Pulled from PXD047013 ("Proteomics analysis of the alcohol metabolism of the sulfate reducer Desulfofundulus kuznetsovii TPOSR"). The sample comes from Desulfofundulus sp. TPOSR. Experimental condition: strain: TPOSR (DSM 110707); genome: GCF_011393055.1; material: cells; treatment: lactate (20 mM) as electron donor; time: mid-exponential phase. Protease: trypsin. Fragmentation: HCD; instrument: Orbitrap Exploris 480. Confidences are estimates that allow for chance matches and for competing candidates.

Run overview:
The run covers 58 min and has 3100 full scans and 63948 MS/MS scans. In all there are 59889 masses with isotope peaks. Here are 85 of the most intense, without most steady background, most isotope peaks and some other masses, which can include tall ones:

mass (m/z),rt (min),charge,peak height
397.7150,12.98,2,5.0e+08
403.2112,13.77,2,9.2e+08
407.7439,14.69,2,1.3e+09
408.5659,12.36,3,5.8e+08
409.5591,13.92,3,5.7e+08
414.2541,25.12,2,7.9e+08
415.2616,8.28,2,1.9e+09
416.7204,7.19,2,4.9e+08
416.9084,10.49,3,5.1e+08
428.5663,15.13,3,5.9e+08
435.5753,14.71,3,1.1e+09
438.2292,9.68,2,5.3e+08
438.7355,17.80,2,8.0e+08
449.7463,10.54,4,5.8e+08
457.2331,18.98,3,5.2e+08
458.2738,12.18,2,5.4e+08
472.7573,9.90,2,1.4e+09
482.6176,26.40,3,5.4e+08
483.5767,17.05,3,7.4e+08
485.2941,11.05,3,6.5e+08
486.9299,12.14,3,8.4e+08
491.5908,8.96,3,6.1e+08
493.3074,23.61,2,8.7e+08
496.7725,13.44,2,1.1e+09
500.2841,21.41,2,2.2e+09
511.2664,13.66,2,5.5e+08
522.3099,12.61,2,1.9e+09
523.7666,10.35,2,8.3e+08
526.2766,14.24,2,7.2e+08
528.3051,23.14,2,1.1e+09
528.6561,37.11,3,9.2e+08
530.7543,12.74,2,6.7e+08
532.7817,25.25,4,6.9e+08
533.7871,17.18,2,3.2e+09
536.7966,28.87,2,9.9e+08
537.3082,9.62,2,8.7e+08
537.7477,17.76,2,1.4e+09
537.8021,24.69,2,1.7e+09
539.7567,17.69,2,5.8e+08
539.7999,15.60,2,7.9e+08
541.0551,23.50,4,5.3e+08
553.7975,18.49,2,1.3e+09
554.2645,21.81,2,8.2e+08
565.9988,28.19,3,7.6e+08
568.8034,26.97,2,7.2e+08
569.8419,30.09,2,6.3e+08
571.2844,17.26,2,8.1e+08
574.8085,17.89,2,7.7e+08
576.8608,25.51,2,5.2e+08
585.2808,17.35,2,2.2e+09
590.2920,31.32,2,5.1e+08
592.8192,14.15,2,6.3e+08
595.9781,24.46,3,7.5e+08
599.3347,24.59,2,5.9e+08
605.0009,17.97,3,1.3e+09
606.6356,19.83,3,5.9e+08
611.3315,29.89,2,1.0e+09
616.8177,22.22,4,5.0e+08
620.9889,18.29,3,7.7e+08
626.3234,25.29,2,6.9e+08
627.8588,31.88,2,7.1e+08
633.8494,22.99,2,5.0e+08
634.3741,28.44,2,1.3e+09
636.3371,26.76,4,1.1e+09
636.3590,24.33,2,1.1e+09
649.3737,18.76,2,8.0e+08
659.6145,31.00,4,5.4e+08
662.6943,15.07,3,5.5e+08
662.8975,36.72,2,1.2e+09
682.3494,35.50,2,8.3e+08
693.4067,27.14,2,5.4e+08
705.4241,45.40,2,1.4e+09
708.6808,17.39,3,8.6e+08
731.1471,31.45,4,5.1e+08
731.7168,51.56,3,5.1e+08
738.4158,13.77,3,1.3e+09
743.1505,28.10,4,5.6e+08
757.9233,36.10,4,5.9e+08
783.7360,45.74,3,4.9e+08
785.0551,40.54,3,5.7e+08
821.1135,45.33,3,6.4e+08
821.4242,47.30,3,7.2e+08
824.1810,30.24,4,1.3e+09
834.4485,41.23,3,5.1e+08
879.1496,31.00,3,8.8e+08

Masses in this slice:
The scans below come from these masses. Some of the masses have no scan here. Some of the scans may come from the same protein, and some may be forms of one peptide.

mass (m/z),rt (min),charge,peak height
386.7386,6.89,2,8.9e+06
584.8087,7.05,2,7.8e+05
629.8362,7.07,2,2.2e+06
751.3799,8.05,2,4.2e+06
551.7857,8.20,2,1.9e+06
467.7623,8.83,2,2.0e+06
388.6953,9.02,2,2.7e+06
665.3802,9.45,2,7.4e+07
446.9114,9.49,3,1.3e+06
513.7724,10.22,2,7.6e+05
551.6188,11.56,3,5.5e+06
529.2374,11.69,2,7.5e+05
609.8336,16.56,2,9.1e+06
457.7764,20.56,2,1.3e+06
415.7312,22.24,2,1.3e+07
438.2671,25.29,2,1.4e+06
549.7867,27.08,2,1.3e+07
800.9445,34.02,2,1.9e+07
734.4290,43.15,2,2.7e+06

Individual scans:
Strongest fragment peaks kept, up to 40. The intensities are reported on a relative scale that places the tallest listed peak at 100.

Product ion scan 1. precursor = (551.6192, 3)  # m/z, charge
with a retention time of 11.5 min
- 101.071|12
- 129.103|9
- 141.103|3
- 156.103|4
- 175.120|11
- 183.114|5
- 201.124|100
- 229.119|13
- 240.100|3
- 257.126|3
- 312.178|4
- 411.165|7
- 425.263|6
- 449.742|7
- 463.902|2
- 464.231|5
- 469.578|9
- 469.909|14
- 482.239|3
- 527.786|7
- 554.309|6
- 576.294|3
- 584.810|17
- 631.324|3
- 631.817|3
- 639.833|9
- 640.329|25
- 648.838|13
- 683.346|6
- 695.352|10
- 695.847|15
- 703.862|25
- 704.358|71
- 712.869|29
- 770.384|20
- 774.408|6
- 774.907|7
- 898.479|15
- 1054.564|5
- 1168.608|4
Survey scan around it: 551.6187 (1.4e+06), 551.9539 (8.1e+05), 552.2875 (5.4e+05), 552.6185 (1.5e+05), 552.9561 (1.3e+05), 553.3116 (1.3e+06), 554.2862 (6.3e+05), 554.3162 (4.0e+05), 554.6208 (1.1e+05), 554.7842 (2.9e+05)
Putative peptide: DIQQNGVKSEELHR
Confidence: 0.99
Source protein: Predicted Zn-dependent peptidase (SAMN02745219_00318, A0A1M6B6A6, Desulfofundulus thermosubterraneus)
Ions assigned: Q immonium 101.071, y1 175.120, a2 201.124, b2 229.119, internal QQ 257.126, y2 312.178, y3 425.263, y7++ 449.742, y9++ 527.786, y4 554.309, y10-NH3++ 576.294, y10++ 584.810, y11-H2O++ 639.833, y11-NH3++ 640.329, y11++ 648.838, y5 683.346, y12-H2O++ 703.862, y12-NH3++ 704.358, y12++ 712.869, y6 770.384, y7 898.479, y9 1054.564, y10 1168.608

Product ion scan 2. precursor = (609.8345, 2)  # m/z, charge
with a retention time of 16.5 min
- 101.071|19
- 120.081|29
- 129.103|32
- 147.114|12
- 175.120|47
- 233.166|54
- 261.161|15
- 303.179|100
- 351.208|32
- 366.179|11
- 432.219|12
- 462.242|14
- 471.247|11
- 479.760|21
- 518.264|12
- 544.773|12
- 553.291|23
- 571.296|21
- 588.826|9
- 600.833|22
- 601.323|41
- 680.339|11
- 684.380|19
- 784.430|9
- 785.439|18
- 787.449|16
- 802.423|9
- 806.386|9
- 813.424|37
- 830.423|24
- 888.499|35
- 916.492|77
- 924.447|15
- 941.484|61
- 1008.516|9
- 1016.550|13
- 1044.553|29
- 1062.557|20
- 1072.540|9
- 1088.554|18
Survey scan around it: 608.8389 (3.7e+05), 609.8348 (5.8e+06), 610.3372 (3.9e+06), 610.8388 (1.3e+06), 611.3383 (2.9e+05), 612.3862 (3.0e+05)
Putative peptide: LFQEIREQR
Confidence: 0.99
Source protein: Predicted Zn-dependent peptidase (SAMN02745219_00318, A0A1M6B6A6, Desulfofundulus thermosubterraneus)
Ions assigned: Q immonium 101.071, F immonium 120.081, y1 175.120, a2 233.166, b2 261.161, y2 303.179, y5++ 351.208, y3 432.219, y7-NH3++ 471.247, y7++ 479.760, b4 518.264, y8++ 553.291, y4-NH3 571.296, parent-H2O++ 600.833, parent-NH3++ 601.323, y5-NH3 684.380, b6 787.449, y6-NH3 813.424, a7 888.499, b7 916.492, y7-NH3 941.484, a8 1016.550, b8 1044.553, y8-NH3 1088.554

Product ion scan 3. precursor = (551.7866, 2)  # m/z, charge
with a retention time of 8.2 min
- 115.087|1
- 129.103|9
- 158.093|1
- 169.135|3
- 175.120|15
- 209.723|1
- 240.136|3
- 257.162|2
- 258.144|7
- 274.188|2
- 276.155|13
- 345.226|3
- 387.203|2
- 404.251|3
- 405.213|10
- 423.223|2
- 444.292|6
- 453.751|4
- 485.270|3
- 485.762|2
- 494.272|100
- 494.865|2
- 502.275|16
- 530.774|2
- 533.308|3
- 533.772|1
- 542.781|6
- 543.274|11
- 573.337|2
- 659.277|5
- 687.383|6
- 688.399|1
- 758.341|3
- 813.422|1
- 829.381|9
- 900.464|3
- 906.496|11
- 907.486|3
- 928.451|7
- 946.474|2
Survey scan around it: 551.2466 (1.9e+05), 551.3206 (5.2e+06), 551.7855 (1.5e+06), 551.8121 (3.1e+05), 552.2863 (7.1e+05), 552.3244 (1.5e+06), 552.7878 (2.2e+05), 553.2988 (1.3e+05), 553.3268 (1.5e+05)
Putative peptide: DGSRNEVAVR
Confidence: 0.99
Source protein: Protein translocase subunit SecE (secE, A0A1M6LZT0, Desulfofundulus thermosubterraneus)
Ions assigned: y1-NH3 158.093, y1 175.120, y2-NH3 257.162, y2 274.188, y3 345.226, y4 444.292, y9-H2O++ 485.270, y9-NH3++ 485.762, y9++ 494.272, parent-H2O++ 542.781, parent-NH3++ 543.274, y5 573.337, b6 659.277, y6 687.383, b7 758.341, b8 829.381, b9 928.451

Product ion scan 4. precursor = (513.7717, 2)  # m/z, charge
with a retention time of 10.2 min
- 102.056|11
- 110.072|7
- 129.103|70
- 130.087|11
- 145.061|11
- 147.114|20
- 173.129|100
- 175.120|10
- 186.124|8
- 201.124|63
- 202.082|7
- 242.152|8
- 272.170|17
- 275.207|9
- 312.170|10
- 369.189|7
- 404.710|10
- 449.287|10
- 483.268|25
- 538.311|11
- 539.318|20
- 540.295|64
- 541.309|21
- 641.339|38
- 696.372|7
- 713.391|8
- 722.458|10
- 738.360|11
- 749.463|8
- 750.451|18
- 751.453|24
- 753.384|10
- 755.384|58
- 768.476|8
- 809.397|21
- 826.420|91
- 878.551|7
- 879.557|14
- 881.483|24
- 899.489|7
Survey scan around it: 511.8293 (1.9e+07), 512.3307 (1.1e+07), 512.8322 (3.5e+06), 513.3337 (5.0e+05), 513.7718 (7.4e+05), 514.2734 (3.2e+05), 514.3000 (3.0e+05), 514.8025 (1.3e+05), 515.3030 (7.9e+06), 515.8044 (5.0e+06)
Putative peptide: SLANTGPNPR
Confidence: 0.99
Source protein: Iron-containing alcohol dehydrogenase (GFC01_00340, A0A6N7IL94, Desulfofundulus thermobenzoicus)
Ions assigned: a2 173.129, y1 175.120, b2 201.124, y2 272.170, y6-H2O++ 312.170, y3-NH3 369.189, y8-H2O++ 404.710, y4 483.268, y5 540.295, y6 641.339, y7-NH3 738.360, y7 755.384, y8-NH3 809.397, y8 826.420

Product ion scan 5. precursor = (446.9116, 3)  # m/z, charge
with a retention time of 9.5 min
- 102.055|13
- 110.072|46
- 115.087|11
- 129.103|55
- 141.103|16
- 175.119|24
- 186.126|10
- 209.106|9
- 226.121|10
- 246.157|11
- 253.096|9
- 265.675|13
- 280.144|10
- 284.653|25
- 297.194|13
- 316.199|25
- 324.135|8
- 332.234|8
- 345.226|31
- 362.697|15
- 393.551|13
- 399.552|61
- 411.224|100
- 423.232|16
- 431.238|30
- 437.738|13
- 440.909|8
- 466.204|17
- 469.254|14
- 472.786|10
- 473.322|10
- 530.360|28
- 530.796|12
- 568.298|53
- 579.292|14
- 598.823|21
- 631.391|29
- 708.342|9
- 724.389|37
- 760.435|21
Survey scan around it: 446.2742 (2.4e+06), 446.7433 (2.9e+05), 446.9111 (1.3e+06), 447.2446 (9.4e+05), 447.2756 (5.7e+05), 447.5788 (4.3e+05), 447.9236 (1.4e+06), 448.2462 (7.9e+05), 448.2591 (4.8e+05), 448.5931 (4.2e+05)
Putative peptide: AAHDALEASKVAR
Confidence: 0.99
Source protein: DNA-binding transcriptional regulator, LysR family (SAMN02745219_01245, A0A1M6EMM2, Desulfofundulus thermosubterraneus)
Ions assigned: E immonium 102.055, H immonium 110.072, a2 115.087, y1 175.119, y2 246.157, b3 280.144, y6++ 316.199, y3 345.226, y11+++ 399.552, y12+++ 423.232, parent-H2O+++ 440.909, b5 466.204, y9++ 472.786, y4 473.322, b6 579.292, y11++ 598.823, y6 631.391, b7 708.342, y7 760.435

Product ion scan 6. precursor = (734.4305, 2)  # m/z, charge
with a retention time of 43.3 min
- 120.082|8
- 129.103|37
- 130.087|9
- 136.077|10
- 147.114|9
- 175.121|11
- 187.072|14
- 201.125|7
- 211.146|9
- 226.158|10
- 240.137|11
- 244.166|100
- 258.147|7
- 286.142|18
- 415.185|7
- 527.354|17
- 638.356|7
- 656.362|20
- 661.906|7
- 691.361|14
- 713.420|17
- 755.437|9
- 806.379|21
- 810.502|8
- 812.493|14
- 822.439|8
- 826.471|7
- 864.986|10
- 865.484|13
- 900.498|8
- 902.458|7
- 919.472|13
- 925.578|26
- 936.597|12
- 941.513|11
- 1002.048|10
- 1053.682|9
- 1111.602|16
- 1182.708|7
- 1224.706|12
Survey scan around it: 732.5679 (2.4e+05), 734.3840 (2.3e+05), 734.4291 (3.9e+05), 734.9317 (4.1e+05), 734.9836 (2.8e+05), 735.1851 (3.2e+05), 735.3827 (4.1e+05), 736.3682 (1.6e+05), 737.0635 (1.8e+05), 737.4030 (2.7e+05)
Putative peptide: DAVEKLVADLGIPK
Confidence: 0.99
Source protein: Iron-containing alcohol dehydrogenase (GFC01_00340, A0A6N7IL94, Desulfofundulus thermobenzoicus)
Ions assigned: y1-H2O 129.103, y1-NH3 130.087, y1 147.114, b2 187.072, internal IP 211.146, y2-H2O 226.158, y2 244.166, a3 258.147, b3 286.142, b4 415.185, y5 527.354, b6-H2O 638.356, b6 656.362, y7 713.420, b7 755.437, y8 812.493, b8 826.471, y9 925.578, b9 941.513, y10 1053.682, b11 1111.602, y11 1182.708, b12 1224.706

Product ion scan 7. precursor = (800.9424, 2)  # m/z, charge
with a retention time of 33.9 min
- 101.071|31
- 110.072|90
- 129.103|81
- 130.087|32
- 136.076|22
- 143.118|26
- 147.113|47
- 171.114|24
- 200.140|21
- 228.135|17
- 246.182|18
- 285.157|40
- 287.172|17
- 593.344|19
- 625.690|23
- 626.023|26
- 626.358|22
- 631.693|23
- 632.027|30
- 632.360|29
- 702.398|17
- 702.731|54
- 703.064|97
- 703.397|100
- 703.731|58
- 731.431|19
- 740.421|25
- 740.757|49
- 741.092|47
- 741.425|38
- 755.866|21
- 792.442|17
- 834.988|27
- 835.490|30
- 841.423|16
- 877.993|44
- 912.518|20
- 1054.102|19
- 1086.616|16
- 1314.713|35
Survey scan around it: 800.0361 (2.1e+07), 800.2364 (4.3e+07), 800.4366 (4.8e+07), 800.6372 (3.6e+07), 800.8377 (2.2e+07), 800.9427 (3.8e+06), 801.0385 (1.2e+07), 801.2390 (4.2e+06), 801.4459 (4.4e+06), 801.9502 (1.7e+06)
Putative peptide: KASPMSDVLALEAIR
Confidence: 0.60
Source protein: Iron-containing alcohol dehydrogenase (GFC01_00340, A0A6N7IL94, Desulfofundulus thermobenzoicus), if the peptide is right
Ions assigned: b2 200.140, b3 287.172, parent-NH3++ 792.442, y10 1086.616, y12 1314.713

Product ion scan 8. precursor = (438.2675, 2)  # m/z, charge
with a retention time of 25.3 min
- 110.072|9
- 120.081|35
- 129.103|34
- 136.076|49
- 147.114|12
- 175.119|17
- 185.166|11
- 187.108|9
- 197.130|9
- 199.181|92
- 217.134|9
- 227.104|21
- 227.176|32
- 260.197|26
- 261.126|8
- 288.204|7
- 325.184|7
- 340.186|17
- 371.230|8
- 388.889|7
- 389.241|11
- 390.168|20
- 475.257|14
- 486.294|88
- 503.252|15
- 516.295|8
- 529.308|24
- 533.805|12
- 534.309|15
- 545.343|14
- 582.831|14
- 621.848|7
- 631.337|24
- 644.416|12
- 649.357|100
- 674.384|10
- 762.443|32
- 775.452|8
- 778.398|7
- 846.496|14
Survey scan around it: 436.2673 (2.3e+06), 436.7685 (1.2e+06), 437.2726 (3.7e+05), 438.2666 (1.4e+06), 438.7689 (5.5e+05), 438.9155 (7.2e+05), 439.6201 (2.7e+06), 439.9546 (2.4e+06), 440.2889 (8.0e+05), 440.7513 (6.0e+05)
Putative peptide: LLYPEIK
Confidence: 0.95
Source protein: DNA-binding transcriptional regulator, LysR family (SAMN02745219_01245, A0A1M6EMM2, Desulfofundulus thermosubterraneus)
Ions assigned: y1-H2O 129.103, Y immonium 136.076, y1 147.114, a2 199.181, internal PE 227.104, b2 227.176, y2 260.197, internal YP 261.126, y5++ 325.184, internal PEI 340.186, y3-H2O 371.230, y3 389.241, internal YPE 390.168, y4 486.294, internal LYPE 503.252, y5 649.357, y6 762.443

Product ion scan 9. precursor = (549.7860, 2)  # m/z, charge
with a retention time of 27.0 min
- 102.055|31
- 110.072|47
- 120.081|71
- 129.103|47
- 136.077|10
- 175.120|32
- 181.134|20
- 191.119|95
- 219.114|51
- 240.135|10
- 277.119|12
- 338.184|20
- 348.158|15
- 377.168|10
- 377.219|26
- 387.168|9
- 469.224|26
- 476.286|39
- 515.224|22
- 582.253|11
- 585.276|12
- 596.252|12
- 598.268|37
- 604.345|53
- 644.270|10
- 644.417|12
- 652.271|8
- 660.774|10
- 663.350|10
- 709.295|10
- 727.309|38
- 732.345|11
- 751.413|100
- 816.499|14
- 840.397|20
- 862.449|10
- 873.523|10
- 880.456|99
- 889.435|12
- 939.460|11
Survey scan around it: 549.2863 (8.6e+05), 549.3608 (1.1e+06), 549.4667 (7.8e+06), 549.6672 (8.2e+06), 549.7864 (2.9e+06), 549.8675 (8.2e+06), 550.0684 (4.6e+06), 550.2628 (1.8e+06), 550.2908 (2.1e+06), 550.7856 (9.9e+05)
Putative peptide: AFEFQVTTR
Confidence: 0.99
Source protein: Iron-containing alcohol dehydrogenase (GFC01_00340, A0A6N7IL94, Desulfofundulus thermobenzoicus)
Ions assigned: E immonium 102.055, F immonium 120.081, y1 175.120, a2 191.119, b2 219.114, internal FE 277.119, b3 348.158, y3 377.219, y4 476.286, y5 604.345, y6 751.413, y7-H2O 862.449, y7 880.456
Further peaks fit a co-eluting peptide: RQDGQFVTAGSILVR (3+, m/z 549.64): b5 585.276, y6 644.417, b6 732.345, y8 816.499

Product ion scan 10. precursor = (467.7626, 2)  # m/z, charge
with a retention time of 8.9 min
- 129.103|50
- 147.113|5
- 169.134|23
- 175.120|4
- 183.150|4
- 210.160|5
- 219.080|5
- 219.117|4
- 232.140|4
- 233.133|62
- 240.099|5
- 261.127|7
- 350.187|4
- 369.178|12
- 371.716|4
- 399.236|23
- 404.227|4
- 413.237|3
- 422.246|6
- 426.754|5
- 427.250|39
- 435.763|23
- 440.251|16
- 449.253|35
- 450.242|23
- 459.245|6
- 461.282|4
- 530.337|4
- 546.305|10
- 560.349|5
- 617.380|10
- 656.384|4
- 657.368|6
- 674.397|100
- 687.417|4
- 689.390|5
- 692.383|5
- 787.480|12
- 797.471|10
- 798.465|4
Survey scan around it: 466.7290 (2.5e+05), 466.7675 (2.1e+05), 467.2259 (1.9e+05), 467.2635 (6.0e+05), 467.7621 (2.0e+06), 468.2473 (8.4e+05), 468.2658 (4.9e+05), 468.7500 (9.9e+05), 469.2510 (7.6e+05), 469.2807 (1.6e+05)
Putative peptide: M(+15.99)IGSNIRK
Confidence: 0.99
Source protein: Iron-containing alcohol dehydrogenase (GFC01_00340, A0A6N7IL94, Desulfofundulus thermobenzoicus)
Ions assigned: y1-H2O 129.103, y1 147.113, a2 233.133, b2 261.127, parent-CH4SO++ 435.763, parent-NH3++ 459.245, y4 530.337, y5 617.380, y6-H2O 656.384, y6-NH3 657.368, y6 674.397, y7 787.480

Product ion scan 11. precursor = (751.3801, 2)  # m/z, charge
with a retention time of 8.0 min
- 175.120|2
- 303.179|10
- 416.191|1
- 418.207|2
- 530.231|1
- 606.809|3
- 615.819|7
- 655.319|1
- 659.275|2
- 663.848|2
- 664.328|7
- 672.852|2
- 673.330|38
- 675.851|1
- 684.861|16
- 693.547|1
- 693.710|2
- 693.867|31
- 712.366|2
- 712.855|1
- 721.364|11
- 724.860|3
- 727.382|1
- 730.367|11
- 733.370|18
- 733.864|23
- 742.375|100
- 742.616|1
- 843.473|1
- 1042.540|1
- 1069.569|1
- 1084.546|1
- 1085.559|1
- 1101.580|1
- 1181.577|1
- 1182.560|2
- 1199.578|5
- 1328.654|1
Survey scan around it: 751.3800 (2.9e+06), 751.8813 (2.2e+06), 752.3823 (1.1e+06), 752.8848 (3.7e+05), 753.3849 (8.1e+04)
Relative to scan 3, the neutral mass is about 399.19 Da heavier. The peaks in common include that scan's b6 and y1. Moved by the same mass, divided by the ion's charge: that scan's y4 to 843.473 (y8 here), y9++ to 693.867 (y13++ here).
Putative peptide: DGSRNEVAVRDGAR
Confidence: 0.99
Source protein: Protein translocase subunit SecE (secE, A0A1M6LZT0, Desulfofundulus thermosubterraneus)
Ions assigned: y1 175.120, y3 303.179, b4 416.191, y4 418.207, b5 530.231, b13-H2O++ 655.319, b6 659.275, b13++ 664.328, y13-H2O++ 684.861, y13++ 693.867, y7-NH3 727.382, parent-H2O++ 742.375, y8 843.473, b10 1084.546, b11-H2O 1181.577, b11-NH3 1182.560, b11 1199.578

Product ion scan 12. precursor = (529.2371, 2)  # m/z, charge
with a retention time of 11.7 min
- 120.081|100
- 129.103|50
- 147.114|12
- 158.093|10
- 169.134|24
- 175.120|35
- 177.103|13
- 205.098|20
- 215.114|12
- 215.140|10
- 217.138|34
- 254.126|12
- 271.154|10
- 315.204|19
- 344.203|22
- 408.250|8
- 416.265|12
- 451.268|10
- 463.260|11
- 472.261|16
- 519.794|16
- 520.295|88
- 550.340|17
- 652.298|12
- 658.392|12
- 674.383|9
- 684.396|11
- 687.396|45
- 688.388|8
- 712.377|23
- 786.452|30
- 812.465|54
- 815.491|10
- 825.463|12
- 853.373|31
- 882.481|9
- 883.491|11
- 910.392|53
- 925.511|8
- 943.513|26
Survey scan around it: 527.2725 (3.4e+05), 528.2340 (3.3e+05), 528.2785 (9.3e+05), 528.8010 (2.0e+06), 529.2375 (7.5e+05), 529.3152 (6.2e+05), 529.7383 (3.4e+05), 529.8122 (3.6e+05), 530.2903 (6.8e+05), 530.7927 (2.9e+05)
Putative peptide: FGGGSSMDTAK
Confidence: 0.85
Source protein: Iron-containing alcohol dehydrogenase (GFC01_00340, A0A6N7IL94, Desulfofundulus thermobenzoicus)
Ions assigned: F immonium 120.081, y1-H2O 129.103, y1 147.114, a2 177.103, b2 205.098, y6 652.298, y9 853.373, y10 910.392

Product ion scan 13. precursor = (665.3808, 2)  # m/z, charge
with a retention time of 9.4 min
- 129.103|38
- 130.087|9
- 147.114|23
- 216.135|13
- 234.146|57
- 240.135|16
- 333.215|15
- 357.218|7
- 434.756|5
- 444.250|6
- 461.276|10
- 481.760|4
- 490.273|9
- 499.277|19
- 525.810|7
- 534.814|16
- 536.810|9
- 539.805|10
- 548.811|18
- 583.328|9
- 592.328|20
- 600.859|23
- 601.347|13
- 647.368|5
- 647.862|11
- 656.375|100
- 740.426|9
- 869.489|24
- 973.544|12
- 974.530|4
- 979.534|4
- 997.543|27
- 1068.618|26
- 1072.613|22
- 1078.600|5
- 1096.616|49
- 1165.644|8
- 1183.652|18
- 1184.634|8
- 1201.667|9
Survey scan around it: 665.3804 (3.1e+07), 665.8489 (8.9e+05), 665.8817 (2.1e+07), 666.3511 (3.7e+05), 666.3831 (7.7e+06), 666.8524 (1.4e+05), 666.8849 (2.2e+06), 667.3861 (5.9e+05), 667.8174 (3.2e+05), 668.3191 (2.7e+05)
Putative peptide: EKVNRLEQVSK
Confidence: 0.99
Source protein: Protein translocase subunit SecE (secE, A0A1M6LZT0, Desulfofundulus thermosubterraneus)
Ions assigned: y1-H2O 129.103, y1-NH3 130.087, y1 147.114, y2-H2O 216.135, y2 234.146, b2-H2O 240.135, y3 333.215, b3 357.218, y4-NH3 444.250, y4 461.276, b8-H2O++ 490.273, b8++ 499.277, y9++ 536.810, b9-H2O++ 539.805, b9++ 548.811, b10-H2O++ 583.328, b10++ 592.328, y10++ 600.859, parent-H2O++ 656.375, b7 869.489, y8 973.544, b8-H2O 979.534, b8 997.543, a9 1068.618, y9 1072.613, b9-H2O 1078.600, b9 1096.616, b10-H2O 1165.644, b10 1183.652

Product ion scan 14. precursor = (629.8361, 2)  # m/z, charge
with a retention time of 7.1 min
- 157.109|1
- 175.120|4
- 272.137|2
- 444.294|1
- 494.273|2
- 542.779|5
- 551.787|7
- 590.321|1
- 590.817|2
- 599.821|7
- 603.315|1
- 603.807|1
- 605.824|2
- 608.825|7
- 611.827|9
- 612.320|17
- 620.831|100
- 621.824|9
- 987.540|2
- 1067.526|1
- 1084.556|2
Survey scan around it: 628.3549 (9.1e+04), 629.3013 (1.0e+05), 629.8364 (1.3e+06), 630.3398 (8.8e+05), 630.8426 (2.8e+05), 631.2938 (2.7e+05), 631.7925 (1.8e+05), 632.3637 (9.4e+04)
Compared with scan 3, this peptide measures about 156.10 Da heavier. Shared peaks include scan 3's y1, y4 and y9++. Moved by the same mass: scan 3's b9 to 1084.556 (b10 here).
Putative peptide: RDGSRNEVAVR
Confidence: 0.90
Source protein: Protein translocase subunit SecE (secE, A0A1M6LZT0, Desulfofundulus thermosubterraneus)
Ions assigned: y1-H2O 157.109, y1 175.120, b2 272.137, y4 444.294, y9++ 494.273, b10++ 542.779, y10++ 551.787, parent-H2O++ 620.831, y9 987.540, b10-NH3 1067.526, b10 1084.556

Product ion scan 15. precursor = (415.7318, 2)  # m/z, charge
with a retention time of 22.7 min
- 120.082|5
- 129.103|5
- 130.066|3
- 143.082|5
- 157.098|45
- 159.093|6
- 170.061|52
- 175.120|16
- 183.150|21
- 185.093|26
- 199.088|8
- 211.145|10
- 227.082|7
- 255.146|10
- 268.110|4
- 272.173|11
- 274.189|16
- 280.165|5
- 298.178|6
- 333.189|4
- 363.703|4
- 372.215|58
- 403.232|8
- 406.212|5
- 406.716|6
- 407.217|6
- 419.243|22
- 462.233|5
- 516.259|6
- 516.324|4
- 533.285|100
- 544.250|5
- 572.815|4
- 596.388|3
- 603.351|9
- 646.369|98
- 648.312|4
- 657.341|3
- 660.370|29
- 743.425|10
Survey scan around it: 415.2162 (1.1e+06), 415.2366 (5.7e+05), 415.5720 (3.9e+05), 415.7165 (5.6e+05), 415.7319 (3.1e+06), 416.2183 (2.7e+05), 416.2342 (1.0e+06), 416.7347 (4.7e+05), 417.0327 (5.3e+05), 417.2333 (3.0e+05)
Putative peptide: SPLNFPR
Confidence: 0.99
Source protein: Iron-containing alcohol dehydrogenase (GFC01_00340, A0A6N7IL94, Desulfofundulus thermobenzoicus)
Ions assigned: F immonium 120.082, a2 157.098, y1 175.120, internal PL-CO 183.150, b2 185.093, internal PL 211.145, y2-NH3 255.146, y2 272.173, b3-H2O 280.165, b3 298.178, y6-NH3++ 363.703, y6++ 372.215, parent-NH3++ 407.217, y3 419.243, y4-NH3 516.259, y4 533.285, y5 646.369, y6 743.425

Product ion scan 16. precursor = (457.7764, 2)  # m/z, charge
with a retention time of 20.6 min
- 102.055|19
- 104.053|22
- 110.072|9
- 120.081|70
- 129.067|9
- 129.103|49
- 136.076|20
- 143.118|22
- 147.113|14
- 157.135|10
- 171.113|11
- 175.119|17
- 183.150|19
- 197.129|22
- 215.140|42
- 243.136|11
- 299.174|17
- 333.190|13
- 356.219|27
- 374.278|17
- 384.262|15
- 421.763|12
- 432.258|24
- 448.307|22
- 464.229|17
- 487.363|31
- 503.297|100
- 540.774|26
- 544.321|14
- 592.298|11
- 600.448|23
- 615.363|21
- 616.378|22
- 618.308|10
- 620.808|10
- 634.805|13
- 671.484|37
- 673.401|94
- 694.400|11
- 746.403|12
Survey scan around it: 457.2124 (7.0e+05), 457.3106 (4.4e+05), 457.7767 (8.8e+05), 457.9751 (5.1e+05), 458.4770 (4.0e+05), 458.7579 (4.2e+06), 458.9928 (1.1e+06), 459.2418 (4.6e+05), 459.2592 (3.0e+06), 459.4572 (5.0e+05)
Putative peptide: AGLGIAAVSR
Confidence: 0.99
Source protein: DNA-binding transcriptional regulator, LysR family (SAMN02745219_01245, A0A1M6EMM2, Desulfofundulus thermosubterraneus)
Ions assigned: b2 129.067, y1 175.119, b4 299.174, y4 432.258, y5 503.297, y6 616.378, y7 673.401
Further peaks fit a co-eluting peptide: ELALIKVK (2+, m/z 457.31): y1 147.113, b2 243.136, y3 374.278, y4 487.363, y5 600.448, y6 671.484

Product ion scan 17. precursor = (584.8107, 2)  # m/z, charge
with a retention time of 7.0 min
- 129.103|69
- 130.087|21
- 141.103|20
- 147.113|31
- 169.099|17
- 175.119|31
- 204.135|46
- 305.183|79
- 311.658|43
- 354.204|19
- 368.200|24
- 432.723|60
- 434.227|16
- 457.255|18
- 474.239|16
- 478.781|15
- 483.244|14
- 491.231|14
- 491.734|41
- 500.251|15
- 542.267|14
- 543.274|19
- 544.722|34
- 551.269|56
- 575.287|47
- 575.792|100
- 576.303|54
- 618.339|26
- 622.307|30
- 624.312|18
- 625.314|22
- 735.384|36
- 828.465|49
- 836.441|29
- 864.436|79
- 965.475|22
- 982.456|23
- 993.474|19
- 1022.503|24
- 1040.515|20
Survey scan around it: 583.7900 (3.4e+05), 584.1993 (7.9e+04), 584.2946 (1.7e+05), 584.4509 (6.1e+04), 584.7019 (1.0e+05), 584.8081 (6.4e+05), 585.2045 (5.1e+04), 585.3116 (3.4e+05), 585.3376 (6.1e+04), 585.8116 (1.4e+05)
Putative peptide: RAAHDALEASK
Confidence: 0.99
Source protein: DNA-binding transcriptional regulator, LysR family (SAMN02745219_01245, A0A1M6EMM2, Desulfofundulus thermosubterraneus)
Ions assigned: y1-H2O 129.103, y1-NH3 130.087, y1 147.113, y3 305.183, b6++ 311.658, b7++ 368.200, b8++ 432.723, y4 434.227, b5 551.269, parent-NH3++ 576.303, y6 618.339, b6 622.307, b7 735.384, a8 836.441, b8 864.436, b10 1022.503

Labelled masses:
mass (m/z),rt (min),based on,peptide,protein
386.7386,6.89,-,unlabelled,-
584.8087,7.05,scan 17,RAAHDALEASK,"DNA-binding transcriptional regulator, LysR family (A0A1M6EMM2)"
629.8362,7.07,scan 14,RDGSRNEVAVR,secE
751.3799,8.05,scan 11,DGSRNEVAVRDGAR,secE
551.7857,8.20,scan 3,DGSRNEVAVR,secE
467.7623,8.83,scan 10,M(+15.99)IGSNIRK,Iron-containing alcohol dehydrogenase (A0A6N7IL94)
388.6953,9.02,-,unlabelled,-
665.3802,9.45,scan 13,EKVNRLEQVSK,secE
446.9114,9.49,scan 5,AAHDALEASKVAR,"DNA-binding transcriptional regulator, LysR family (A0A1M6EMM2)"
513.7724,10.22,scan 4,SLANTGPNPR,Iron-containing alcohol dehydrogenase (A0A6N7IL94)
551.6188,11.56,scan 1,DIQQNGVKSEELHR,Predicted Zn-dependent peptidase (A0A1M6B6A6)
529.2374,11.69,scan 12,FGGGSSMDTAK,Iron-containing alcohol dehydrogenase (A0A6N7IL94)
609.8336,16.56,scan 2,LFQEIREQR,Predicted Zn-dependent peptidase (A0A1M6B6A6)
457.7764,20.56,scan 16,AGLGIAAVSR,"DNA-binding transcriptional regulator, LysR family (A0A1M6EMM2)"
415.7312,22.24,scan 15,SPLNFPR,Iron-containing alcohol dehydrogenase (A0A6N7IL94)
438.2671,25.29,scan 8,LLYPEIK,"DNA-binding transcriptional regulator, LysR family (A0A1M6EMM2)"
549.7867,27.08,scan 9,AFEFQVTTR,Iron-containing alcohol dehydrogenase (A0A6N7IL94)
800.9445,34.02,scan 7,KASPMSDVLALEAIR (uncertain),"Iron-containing alcohol dehydrogenase (A0A6N7IL94), if the peptide is right"
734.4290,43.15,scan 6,DAVEKLVADLGIPK,Iron-containing alcohol dehydrogenase (A0A6N7IL94)

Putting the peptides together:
- Scans 1 and 2: 2 peptides of Predicted Zn-dependent peptidase (SAMN02745219_00318, A0A1M6B6A6, Desulfofundulus thermosubterraneus). These scans cover residues 270-278 and 321-334 of its 421 residues.
- Scans 3, 11, 13 and 14: 4 peptides of Protein translocase subunit SecE (secE, A0A1M6LZT0, Desulfofundulus thermosubterraneus). These scans cover residues 10-24 and 38-48 of its 102 residues.
- Scans 4, 6, 9, 10, 12 and 15: 6 peptides of Iron-containing alcohol dehydrogenase (GFC01_00340, A0A6N7IL94, Desulfofundulus thermobenzoicus). These scans cover residues 4-12, 96-106, 166-172, 223-230, 326-339 and 358-367 of its 382 residues. Scan 7 may belong here too.
- Scans 5, 8, 16 and 17: 4 peptides of DNA-binding transcriptional regulator, LysR family (SAMN02745219_01245, A0A1M6EMM2, Desulfofundulus thermosubterraneus). These scans cover residues 63-69 and 235-258 of its 305 residues.